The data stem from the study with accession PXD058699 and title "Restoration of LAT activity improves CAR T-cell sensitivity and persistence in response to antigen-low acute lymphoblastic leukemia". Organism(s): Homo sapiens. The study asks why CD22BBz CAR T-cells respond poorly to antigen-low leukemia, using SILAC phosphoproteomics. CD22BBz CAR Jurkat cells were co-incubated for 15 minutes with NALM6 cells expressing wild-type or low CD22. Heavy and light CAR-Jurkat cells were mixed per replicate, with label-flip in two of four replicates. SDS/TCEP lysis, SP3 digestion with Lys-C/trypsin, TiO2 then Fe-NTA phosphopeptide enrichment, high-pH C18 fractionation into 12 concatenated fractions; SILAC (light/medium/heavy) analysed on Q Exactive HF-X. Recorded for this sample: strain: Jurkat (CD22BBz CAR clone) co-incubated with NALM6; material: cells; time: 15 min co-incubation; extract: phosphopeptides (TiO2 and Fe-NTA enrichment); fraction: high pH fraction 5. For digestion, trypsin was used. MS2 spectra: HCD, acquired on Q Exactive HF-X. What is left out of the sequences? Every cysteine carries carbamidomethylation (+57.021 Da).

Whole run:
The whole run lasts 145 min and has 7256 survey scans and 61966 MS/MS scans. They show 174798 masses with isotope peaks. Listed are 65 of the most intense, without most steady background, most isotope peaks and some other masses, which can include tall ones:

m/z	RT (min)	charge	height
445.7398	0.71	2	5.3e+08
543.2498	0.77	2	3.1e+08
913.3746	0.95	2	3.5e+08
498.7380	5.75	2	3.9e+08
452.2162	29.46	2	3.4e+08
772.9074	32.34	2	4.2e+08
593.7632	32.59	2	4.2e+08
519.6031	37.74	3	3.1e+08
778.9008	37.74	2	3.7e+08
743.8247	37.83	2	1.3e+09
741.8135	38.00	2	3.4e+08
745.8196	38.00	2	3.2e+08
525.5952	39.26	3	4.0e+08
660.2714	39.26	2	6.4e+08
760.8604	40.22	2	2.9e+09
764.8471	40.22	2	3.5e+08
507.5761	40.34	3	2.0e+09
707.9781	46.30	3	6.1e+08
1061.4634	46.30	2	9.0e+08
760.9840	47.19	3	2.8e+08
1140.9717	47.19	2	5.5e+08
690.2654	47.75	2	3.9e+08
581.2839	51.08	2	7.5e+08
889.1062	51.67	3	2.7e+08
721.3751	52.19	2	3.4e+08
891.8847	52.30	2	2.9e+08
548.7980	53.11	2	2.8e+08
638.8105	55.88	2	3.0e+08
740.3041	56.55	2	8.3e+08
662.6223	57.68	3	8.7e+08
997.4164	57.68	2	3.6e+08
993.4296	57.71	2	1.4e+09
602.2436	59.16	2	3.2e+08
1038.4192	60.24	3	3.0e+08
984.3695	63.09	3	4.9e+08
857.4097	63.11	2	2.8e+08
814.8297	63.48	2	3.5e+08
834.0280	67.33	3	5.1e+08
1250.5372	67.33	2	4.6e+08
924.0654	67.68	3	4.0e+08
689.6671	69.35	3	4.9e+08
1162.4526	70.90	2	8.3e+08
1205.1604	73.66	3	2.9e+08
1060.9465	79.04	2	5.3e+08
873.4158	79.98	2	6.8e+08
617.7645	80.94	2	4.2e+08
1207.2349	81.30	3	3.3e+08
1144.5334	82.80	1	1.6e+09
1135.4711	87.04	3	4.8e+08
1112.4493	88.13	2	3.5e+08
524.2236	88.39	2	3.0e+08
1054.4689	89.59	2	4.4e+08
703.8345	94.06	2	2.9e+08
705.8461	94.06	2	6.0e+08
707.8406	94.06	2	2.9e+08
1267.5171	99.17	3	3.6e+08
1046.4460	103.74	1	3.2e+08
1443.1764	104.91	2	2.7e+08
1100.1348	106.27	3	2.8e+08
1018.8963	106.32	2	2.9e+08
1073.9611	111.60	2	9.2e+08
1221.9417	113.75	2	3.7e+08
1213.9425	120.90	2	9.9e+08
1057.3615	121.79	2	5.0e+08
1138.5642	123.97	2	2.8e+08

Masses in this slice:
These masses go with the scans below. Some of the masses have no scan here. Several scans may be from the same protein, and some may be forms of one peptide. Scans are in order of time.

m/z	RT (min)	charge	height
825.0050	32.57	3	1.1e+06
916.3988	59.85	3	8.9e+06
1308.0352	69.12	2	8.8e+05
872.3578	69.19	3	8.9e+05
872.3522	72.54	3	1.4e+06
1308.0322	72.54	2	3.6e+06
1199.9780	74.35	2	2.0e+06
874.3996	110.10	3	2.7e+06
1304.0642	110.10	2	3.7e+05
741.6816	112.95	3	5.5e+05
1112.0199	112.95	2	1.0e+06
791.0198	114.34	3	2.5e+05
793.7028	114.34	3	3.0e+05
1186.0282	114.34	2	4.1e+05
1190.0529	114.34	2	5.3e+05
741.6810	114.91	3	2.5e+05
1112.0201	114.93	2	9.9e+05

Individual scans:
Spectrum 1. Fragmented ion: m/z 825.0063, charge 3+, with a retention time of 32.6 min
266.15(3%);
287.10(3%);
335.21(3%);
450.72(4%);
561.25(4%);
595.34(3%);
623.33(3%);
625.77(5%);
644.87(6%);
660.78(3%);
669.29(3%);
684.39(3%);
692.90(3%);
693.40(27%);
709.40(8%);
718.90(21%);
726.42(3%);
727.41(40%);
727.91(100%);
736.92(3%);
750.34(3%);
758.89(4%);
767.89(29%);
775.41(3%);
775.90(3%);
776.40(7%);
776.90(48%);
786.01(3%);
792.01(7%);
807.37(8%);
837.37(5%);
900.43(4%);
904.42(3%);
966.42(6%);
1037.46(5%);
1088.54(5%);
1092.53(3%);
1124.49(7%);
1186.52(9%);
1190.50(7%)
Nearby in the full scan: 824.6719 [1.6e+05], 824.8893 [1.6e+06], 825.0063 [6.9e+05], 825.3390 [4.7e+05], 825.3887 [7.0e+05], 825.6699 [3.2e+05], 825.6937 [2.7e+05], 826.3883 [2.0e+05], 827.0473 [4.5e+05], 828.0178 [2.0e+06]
Fragment annotation: 561.25 [b10-H3PO4^2], 623.33 [b5], 625.77 [b11-H3PO4^2], 669.29 [b12-H3PO4^2], 750.34 [y6], 792.01 [precursor-H3PO4^3], 837.37 [y7], 966.42 [y8], 1037.46 [y9], 1124.49 [y10]
Ranked matches:
1. TRLDHGEES(ph)NESAESSSNWEK isolated at M+1 (0.85)
2. T(ph)RLDHGEESNESAESSSNWEK isolated at M+1 (0.05)
Same sequence; the site is what is uncertain.

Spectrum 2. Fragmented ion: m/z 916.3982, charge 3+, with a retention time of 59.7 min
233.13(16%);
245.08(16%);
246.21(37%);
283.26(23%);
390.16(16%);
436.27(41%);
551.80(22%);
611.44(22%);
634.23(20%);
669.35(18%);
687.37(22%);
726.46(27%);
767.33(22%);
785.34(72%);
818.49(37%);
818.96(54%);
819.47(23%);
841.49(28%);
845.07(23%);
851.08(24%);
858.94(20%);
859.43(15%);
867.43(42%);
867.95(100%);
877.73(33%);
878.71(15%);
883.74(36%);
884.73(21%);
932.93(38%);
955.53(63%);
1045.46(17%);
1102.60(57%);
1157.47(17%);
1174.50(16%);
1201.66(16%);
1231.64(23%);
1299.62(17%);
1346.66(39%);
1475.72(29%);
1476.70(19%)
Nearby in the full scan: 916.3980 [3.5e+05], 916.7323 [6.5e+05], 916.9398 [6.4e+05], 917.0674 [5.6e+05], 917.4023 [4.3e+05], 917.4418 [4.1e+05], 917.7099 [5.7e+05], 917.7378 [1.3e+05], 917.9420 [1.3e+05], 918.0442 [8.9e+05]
Fragment annotation: 245.08 [internal-ED], 246.21 [b2], 283.26 [y2], 390.16 [internal-EPY], 551.80 [y9^2], 611.44 [y5], 634.23 [internal-PYEED], 726.46 [y6], 785.34 [b7-H3PO4], 841.49 [y7], 883.74 [precursor-H3PO4^3], 932.93 [y15^2], 955.53 [y8], 1045.46 [b9-H3PO4], 1102.60 [y9], 1174.50 [b10-H3PO4], 1231.64 [y10], 1346.66 [y11], 1475.72 [y12]
Ranked matches:
1. K(+4)LS(ph)S(ph)SSEPYEEDEFNDDQSIK(+4)K(+4) (0.20)
2. K(+4)LSS(ph)S(ph)SEPYEEDEFNDDQSIK(+4)K(+4) (0.15)
3. K(+4)LSS(ph)SS(ph)EPYEEDEFNDDQSIK(+4)K(+4) (0.15)
4. K(+4)LS(ph)SSS(ph)EPYEEDEFNDDQSIK(+4)K(+4) (0.15)
Same sequence; the site is what is uncertain.

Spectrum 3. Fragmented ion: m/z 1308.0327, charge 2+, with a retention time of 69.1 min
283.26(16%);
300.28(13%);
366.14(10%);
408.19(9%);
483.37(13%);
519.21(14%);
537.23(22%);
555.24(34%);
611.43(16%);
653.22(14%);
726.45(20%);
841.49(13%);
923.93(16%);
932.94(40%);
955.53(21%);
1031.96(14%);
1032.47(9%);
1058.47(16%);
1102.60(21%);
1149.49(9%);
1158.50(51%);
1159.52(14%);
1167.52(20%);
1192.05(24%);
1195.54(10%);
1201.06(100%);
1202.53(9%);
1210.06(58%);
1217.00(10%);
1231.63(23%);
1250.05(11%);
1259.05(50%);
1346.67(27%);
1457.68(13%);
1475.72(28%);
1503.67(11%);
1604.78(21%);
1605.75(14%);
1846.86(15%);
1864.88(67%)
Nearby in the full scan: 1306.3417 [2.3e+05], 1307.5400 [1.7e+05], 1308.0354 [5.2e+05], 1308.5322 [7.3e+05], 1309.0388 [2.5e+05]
Fragment annotation: 283.26 [y2], 483.37 [y4], 611.43 [y5], 653.22 [b6-H3PO4], 726.45 [y6], 841.49 [y7], 923.93 [y15-H2O^2], 932.94 [y15^2], 955.53 [y8], 1031.96 [y17-H3PO4^2], 1102.60 [y9], 1231.63 [y10], 1259.05 [precursor-H3PO4^2], 1346.67 [y11], 1457.68 [y12-H2O], 1475.72 [y12], 1604.78 [y13], 1846.86 [y15-H2O], 1864.88 [y15]
Ranked matches:
1. LSSS(ph)S(ph)EPYEEDEFNDDQSIK(+4)K(+4) (0.25)
2. LS(ph)SSS(ph)EPYEEDEFNDDQSIK(+4)K(+4) (0.20)
3. LSS(ph)SS(ph)EPYEEDEFNDDQSIK(+4)K(+4) (0.15)
4. LS(ph)S(ph)SSEPYEEDEFNDDQSIK(+4)K(+4) (0.15)
Same sequence; the site is what is uncertain.

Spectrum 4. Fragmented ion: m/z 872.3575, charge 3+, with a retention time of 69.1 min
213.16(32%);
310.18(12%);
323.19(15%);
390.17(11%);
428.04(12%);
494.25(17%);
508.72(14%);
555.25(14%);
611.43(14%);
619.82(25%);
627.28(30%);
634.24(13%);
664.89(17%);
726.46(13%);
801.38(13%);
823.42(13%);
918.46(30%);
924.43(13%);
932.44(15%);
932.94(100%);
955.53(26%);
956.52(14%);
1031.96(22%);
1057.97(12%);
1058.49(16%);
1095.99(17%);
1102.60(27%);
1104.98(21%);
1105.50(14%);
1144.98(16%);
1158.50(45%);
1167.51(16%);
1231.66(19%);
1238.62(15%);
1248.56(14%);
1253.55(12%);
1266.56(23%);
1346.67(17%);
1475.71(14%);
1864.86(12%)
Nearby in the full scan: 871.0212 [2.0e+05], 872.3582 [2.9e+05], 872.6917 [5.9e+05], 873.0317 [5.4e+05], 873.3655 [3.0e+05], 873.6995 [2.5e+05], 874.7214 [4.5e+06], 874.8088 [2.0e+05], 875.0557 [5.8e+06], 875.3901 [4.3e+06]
Fragment annotation: 390.17 [internal-EPY], 611.43 [y5], 726.46 [y6], 924.43 [y15-NH3^2], 932.94 [y15^2], 955.53 [y8], 1031.96 [y17-H2O^2], 1102.60 [y9], 1231.66 [y10], 1346.67 [y11], 1475.71 [y12], 1864.86 [y15]
Ranked matches:
1. LS(ph)S(ph)SSEPYEEDEFNDDQSIK(+4)K(+4) (0.20)
2. LS(ph)SS(ph)SEPYEEDEFNDDQSIK(+4)K(+4) (0.15)
3. LSS(ph)S(ph)SEPYEEDEFNDDQSIK(+4)K(+4) (0.15)
4. LS(ph)SSS(ph)EPYEEDEFNDDQSIK(+4)K(+4) (0.15)
Same sequence; the site is what is uncertain.

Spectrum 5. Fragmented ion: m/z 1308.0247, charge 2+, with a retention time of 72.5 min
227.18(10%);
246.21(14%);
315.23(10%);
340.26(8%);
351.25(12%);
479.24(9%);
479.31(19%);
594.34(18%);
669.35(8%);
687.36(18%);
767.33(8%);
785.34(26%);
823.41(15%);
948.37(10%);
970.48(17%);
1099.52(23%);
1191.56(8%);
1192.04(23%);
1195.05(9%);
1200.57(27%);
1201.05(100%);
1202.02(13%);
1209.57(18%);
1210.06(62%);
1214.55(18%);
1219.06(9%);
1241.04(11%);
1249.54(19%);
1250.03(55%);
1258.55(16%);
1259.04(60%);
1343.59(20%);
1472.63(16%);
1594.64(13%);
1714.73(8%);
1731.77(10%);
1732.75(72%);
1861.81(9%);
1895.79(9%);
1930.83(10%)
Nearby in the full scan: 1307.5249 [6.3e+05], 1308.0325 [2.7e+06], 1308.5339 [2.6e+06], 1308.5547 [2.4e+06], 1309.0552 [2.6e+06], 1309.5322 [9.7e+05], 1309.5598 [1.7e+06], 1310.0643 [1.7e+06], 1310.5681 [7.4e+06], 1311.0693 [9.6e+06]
Fragment annotation: 246.21 [b2], 315.23 [b3-H3PO4], 351.25 [y3], 479.31 [y4], 594.34 [y5], 785.34 [b7-H3PO4], 823.41 [y7], 970.48 [y8], 1099.52 [y9], 1214.55 [y10], 1259.04 [precursor-H3PO4^2], 1343.59 [y11], 1472.63 [y12], 1714.73 [y14-H2O], 1732.75 [y14]
Ranked matches:
1. K(+4)LS(ph)SSS(ph)EPYEEDEFNDDQSIK(+4) (0.25)
2. K(+4)LS(ph)S(ph)SSEPYEEDEFNDDQSIK(+4) (0.15)
3. K(+4)LS(ph)SS(ph)SEPYEEDEFNDDQSIK(+4) (0.15)
4. K(+4)LSSS(ph)S(ph)EPYEEDEFNDDQSIK(+4) (0.15)
Same sequence; the site is what is uncertain.

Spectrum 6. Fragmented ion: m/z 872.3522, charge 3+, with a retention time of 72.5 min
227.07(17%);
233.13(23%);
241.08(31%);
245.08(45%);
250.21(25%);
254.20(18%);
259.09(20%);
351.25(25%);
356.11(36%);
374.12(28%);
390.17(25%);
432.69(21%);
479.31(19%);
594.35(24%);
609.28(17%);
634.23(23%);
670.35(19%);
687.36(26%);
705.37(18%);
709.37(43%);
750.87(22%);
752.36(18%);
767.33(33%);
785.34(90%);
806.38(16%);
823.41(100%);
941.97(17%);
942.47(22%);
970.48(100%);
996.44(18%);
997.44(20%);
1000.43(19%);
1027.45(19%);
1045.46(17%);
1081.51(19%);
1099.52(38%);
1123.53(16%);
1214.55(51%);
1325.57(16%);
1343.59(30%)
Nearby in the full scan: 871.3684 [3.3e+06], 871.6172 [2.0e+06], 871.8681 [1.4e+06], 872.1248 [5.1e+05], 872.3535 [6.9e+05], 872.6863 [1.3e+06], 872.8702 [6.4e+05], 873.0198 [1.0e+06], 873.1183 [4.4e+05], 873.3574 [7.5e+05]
Fragment annotation: 227.07 [internal-ED-H2O], 241.08 [internal-EE-H2O], 245.08 [internal-ED], 259.09 [internal-EE], 351.25 [y3], 356.11 [internal-EED-H2O], 374.12 [internal-EED], 390.17 [internal-EPY], 479.31 [y4], 709.37 [y6], 785.34 [b7-H3PO4], 806.38 [y7-NH3], 823.41 [y7], 970.48 [y8], 1045.46 [b9-H3PO4], 1081.51 [y9-H2O], 1099.52 [y9], 1214.55 [y10], 1325.57 [y11-H2O], 1343.59 [y11]
Ranked matches:
1. K(+4)LSSS(ph)S(ph)EPYEEDEFNDDQSIK(+4) (0.20)
2. K(+4)LSS(ph)SS(ph)EPYEEDEFNDDQSIK(+4) (0.20)
3. K(+4)LS(ph)SSS(ph)EPYEEDEFNDDQSIK(+4) (0.15)
4. K(+4)LSS(ph)S(ph)SEPYEEDEFNDDQSIK(+4) (0.10)
Same sequence; the site is what is uncertain.

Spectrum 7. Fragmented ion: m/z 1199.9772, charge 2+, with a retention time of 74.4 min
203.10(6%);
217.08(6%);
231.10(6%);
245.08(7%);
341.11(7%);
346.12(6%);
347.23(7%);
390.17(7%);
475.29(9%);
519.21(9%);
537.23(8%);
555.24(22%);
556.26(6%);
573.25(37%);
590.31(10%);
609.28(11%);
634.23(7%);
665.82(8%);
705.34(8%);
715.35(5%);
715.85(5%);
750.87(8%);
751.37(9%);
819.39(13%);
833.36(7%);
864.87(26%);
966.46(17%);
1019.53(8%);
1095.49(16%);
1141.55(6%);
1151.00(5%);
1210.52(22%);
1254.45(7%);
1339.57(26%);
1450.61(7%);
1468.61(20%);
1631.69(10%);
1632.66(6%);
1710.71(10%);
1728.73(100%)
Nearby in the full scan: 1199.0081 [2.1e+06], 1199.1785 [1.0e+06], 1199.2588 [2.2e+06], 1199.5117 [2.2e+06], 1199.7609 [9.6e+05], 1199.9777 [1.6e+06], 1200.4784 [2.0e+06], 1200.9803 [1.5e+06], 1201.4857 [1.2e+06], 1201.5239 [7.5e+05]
Fragment annotation: 217.08 [internal-SE], 245.08 [internal-ED], 347.23 [y3], 390.17 [internal-EPY], 475.29 [y4], 573.25 [b6-H3PO4], 590.31 [y5], 634.23 [internal-PYEED], 705.34 [y6], 819.39 [y7], 833.36 [b8-H3PO4], 864.87 [y14^2], 966.46 [y8], 1095.49 [y9], 1210.52 [y10], 1339.57 [y11], 1450.61 [y12-H2O], 1468.61 [y12], 1631.69 [y13], 1710.71 [y14-H2O], 1728.73 [y14]
Ranked matches:
1. LSSS(ph)SEPYEEDEFNDDQSIK (0.30)
2. LS(ph)SSSEPYEEDEFNDDQSIK (0.25)
3. LSSSS(ph)EPYEEDEFNDDQSIK (0.25)
4. LSS(ph)SSEPYEEDEFNDDQSIK (0.20)
Same sequence; the site is what is uncertain.

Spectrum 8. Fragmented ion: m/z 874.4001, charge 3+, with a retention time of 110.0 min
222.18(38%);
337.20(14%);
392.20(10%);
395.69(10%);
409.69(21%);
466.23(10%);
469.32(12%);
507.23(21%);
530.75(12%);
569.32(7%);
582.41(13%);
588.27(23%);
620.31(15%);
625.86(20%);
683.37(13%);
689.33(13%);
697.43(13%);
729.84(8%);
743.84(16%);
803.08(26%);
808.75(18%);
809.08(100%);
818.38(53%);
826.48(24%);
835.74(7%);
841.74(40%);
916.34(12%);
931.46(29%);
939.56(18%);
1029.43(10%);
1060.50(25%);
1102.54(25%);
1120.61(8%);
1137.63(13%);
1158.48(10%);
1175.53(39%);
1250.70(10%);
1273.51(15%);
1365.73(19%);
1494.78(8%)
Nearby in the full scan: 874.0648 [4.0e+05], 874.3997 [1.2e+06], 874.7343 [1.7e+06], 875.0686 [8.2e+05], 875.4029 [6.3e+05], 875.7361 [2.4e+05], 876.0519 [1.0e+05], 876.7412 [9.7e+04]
Fragment annotation: 222.18 [y2], 337.20 [y3], 392.20 [b3], 409.69 [b7-H3PO4^2], 466.23 [b8-H3PO4^2], 469.32 [y4], 507.23 [b4], 530.75 [b9-H3PO4^2], 569.32 [y10-H3PO4^2], 582.41 [y5], 588.27 [b10-H3PO4^2], 620.31 [b5], 625.86 [y11-H3PO4^2], 683.37 [y12-H3PO4^2], 689.33 [b6-H3PO4], 697.43 [y6], 818.38 [b7-H3PO4], 826.48 [y7], 841.74 [precursor-H3PO4^3], 931.46 [b8-H3PO4], 939.56 [y8], 1060.50 [b9-H3PO4], 1137.63 [y10-H3PO4], 1158.48 [b9], 1175.53 [b10-H3PO4], 1250.70 [y11-H3PO4], 1273.51 [b10], 1365.73 [y12-H3PO4], 1494.78 [y13-H3PO4]
Ranked matches:
1. R(+6)NDDIS(ph)ELEDLS(ph)ELEDLK(+4)DAK(+4) (0.99)

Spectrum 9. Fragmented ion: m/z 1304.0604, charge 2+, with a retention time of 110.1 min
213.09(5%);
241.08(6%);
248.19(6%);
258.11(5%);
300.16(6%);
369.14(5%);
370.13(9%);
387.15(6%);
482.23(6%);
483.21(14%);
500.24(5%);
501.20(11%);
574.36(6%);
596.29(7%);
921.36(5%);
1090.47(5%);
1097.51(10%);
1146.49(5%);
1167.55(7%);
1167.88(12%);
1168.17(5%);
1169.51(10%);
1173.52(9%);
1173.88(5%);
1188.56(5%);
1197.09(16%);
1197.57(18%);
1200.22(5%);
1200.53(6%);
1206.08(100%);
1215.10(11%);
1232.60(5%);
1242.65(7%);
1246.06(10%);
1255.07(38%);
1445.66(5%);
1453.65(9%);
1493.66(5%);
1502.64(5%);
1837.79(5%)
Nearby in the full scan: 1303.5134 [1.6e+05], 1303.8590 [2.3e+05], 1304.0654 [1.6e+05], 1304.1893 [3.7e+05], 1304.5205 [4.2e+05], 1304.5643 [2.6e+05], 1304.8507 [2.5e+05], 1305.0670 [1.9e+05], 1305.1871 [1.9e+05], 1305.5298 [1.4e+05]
Fragment annotation: 501.20 [b4], 574.36 [y5], 1146.49 [b19-H3PO4^2], 1169.51 [b10-H3PO4], 1242.65 [y11-H3PO4], 1255.07 [precursor-H3PO4^2]
Ranked matches:
1. RNDDIS(ph)ELEDLS(ph)ELEDLKDAK (0.60)

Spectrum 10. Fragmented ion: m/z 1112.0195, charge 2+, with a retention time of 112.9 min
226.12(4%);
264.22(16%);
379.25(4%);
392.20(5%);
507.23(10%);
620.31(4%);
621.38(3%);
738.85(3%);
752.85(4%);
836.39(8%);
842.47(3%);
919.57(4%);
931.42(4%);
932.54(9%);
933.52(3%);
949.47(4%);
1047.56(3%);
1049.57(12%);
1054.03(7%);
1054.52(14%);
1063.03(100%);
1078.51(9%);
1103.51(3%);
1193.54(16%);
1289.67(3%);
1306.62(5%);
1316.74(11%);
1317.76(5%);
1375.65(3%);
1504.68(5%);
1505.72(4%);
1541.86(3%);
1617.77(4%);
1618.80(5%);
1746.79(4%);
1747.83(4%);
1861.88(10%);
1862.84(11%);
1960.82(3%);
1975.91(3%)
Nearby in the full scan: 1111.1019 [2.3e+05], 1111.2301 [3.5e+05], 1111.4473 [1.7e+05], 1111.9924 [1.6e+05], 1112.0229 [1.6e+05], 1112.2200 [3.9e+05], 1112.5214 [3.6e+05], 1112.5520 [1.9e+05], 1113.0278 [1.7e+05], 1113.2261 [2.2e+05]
Compared with scan 8, this peptide measures about 398.15 Da lighter. Recurring here: that scan's b3, b4 and b5.
Fragment annotation: 264.22 [y2], 379.25 [y3], 392.20 [b3], 507.23 [b4], 620.31 [b5], 621.38 [y5], 752.85 [b13-H3PO4^2], 836.39 [b7], 931.42 [b16-H3PO4^2], 949.47 [b8], 1047.56 [y9-H3PO4], 1063.03 [precursor-H3PO4^2], 1078.51 [b9], 1103.51 [precursor-NH3^2], 1193.54 [b10], 1289.67 [y11-H3PO4], 1306.62 [b11], 1375.65 [b12-H3PO4], 1504.68 [b13-H3PO4], 1617.77 [b14-H3PO4]
Ranked matches:
1. R(+6)NDDISELEDLS(ph)ELEDLK(+4) (0.99)

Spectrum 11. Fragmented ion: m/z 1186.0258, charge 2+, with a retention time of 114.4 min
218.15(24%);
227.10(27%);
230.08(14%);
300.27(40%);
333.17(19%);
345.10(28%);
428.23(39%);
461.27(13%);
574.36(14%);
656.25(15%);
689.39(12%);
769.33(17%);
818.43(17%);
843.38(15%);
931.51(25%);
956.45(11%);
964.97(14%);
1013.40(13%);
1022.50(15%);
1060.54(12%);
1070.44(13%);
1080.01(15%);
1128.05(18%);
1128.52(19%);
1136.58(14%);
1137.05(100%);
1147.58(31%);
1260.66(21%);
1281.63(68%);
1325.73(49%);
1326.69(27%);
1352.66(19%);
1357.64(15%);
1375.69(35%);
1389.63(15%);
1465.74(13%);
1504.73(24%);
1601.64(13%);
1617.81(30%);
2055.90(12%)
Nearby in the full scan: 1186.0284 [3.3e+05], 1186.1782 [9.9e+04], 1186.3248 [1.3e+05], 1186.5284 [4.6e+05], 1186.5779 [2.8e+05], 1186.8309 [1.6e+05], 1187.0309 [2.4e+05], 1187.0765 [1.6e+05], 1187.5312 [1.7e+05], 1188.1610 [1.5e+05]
Fragment annotation: 218.15 [y2], 230.08 [b2], 333.17 [y3], 345.10 [b3], 461.27 [y4], 574.36 [y5], 656.25 [b6-H3PO4], 689.39 [y6], 769.33 [b7-H3PO4], 818.43 [y7], 931.51 [y8], 964.97 [y17-H3PO4^2], 1013.40 [b9-H3PO4], 1022.50 [y18-H3PO4^2], 1060.54 [y9], 1080.01 [y19-H3PO4^2], 1137.05 [precursor-H3PO4^2], 1147.58 [y10], 1260.66 [y11], 1375.69 [y12], 1504.73 [y13], 1617.81 [y14], 2055.90 [b18-H3PO4]
Ranked matches:
1. NDDIS(ph)ELEDLSELEDLKDAK (0.99)

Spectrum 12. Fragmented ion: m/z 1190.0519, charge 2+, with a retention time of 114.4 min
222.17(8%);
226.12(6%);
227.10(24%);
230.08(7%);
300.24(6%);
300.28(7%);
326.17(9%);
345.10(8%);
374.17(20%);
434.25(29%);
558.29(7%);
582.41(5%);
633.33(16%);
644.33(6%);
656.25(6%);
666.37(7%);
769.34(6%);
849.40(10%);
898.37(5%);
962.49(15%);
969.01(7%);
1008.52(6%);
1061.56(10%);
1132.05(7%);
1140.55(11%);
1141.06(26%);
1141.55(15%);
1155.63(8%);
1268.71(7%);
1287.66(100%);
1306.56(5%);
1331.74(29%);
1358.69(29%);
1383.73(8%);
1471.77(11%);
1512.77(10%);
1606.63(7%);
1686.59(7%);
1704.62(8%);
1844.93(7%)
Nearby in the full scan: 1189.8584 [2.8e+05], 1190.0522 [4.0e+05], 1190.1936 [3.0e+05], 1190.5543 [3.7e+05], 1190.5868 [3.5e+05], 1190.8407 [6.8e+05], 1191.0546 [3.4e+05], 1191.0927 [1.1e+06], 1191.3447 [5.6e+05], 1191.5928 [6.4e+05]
Relative to scan 11, the neutral mass is about 8.05 Da heavier. The peaks in common include that scan's b2 and b3. Moved by the same mass: scan 11's y5 to 582.41, y10 to 1155.63, y11 to 1268.71, y12 to 1383.73, y13 to 1512.77.
Fragment annotation: 222.17 [y2], 230.08 [b2], 345.10 [b3], 582.41 [y5], 656.25 [b6-H3PO4], 769.34 [b7-H3PO4], 898.37 [b8-H3PO4], 969.01 [y17-H3PO4^2], 1141.06 [precursor-H3PO4^2], 1155.63 [y10], 1268.71 [y11], 1383.73 [y12], 1512.77 [y13]
Ranked matches:
1. NDDIS(ph)ELEDLSELEDLK(+4)DAK(+4) (0.90)

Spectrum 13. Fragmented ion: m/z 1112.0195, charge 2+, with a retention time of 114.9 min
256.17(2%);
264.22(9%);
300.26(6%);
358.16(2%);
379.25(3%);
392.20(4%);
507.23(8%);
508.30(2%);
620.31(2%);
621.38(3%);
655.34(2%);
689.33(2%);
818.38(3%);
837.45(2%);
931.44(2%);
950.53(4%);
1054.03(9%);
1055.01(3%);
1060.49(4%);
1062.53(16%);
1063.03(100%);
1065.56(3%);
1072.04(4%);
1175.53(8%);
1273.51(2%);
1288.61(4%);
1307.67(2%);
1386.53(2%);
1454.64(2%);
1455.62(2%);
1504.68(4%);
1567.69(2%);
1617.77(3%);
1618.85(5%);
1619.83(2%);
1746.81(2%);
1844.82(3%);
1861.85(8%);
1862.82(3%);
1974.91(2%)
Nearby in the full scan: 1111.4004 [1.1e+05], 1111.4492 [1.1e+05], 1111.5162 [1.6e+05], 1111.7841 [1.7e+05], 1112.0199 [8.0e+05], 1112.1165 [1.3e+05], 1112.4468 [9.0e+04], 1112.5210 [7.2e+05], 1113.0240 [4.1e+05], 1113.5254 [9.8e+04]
The same precursor as scan 10, but 2 min later. A modification may sit on another residue here, which would move the fragments between the two sites. The peaks in common include that scan's b3, b4, b5, y2, y3 and y5.
Fragment annotation: 264.22 [y2], 358.16 [internal-LED], 379.25 [y3], 392.20 [b3], 507.23 [b4], 508.30 [y4], 620.31 [b5], 621.38 [y5], 689.33 [b6-H3PO4], 818.38 [b7-H3PO4], 837.45 [y7], 931.44 [b16-H3PO4^2], 950.53 [y8], 1060.49 [b9-H3PO4], 1063.03 [precursor-H3PO4^2], 1065.56 [y9], 1175.53 [b10-H3PO4], 1273.51 [b10], 1288.61 [b11-H3PO4], 1307.67 [y11], 1455.62 [b12-H2O], 1504.68 [b13-H3PO4], 1617.77 [b14-H3PO4], 1618.85 [y14-H3PO4], 1746.81 [b15-H3PO4], 1861.85 [b16-H3PO4], 1974.91 [b17-H3PO4]
Ranked matches:
1. R(+6)NDDIS(ph)ELEDLSELEDLK(+4) (0.99)

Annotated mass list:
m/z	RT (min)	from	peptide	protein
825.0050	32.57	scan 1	TRLDHGEES(ph)NESAESSSNWEK isolated at M+1 (site uncertain)	SMARCAD1
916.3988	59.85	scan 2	K(+4)LS(ph)S(ph)SSEPYEEDEFNDDQSIK(+4)K(+4) (only a guess)	SMARCAD1, if the peptide is right
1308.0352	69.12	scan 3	LSSS(ph)S(ph)EPYEEDEFNDDQSIK(+4)K(+4) (only a guess)	SMARCAD1, if the peptide is right
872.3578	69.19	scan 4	LS(ph)S(ph)SSEPYEEDEFNDDQSIK(+4)K(+4) (only a guess)	SMARCAD1, if the peptide is right
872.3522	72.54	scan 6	K(+4)LSSS(ph)S(ph)EPYEEDEFNDDQSIK(+4) (only a guess)	SMARCAD1, if the peptide is right
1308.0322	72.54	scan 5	K(+4)LS(ph)SSS(ph)EPYEEDEFNDDQSIK(+4) (only a guess)	SMARCAD1, if the peptide is right
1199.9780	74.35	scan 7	LSSS(ph)SEPYEEDEFNDDQSIK (site uncertain)	SMARCAD1
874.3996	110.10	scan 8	R(+6)NDDIS(ph)ELEDLS(ph)ELEDLK(+4)DAK(+4)	SMARCAD1
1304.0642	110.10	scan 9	RNDDIS(ph)ELEDLS(ph)ELEDLKDAK (uncertain)	SMARCAD1, if the peptide is right
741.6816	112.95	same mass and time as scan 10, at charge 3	R(+6)NDDISELEDLS(ph)ELEDLK(+4)	SMARCAD1
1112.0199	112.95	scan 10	R(+6)NDDISELEDLS(ph)ELEDLK(+4)	SMARCAD1
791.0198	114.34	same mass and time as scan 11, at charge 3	NDDIS(ph)ELEDLSELEDLKDAK	SMARCAD1
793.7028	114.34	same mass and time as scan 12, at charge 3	NDDIS(ph)ELEDLSELEDLK(+4)DAK(+4)	SMARCAD1
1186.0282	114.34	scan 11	NDDIS(ph)ELEDLSELEDLKDAK	SMARCAD1
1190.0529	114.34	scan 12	NDDIS(ph)ELEDLSELEDLK(+4)DAK(+4)	SMARCAD1
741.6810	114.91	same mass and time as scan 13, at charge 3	R(+6)NDDIS(ph)ELEDLSELEDLK(+4)	SMARCAD1
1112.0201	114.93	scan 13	R(+6)NDDIS(ph)ELEDLSELEDLK(+4)	SMARCAD1

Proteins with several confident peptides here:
- Scans 1, 7, 8, 10, 11, 12 and 13: 5 peptides of SWI/SNF-related matrix-associated actin-dependent regulator of chromatin subfamily A containing DEAD/H box 1 (SMARCAD1, Q9H4L7). These scans cover residues 141-161, 210-229 and 231-251 of its 1026 residues. Scans 2, 3, 4, 5, 6 and 9 may belong here too.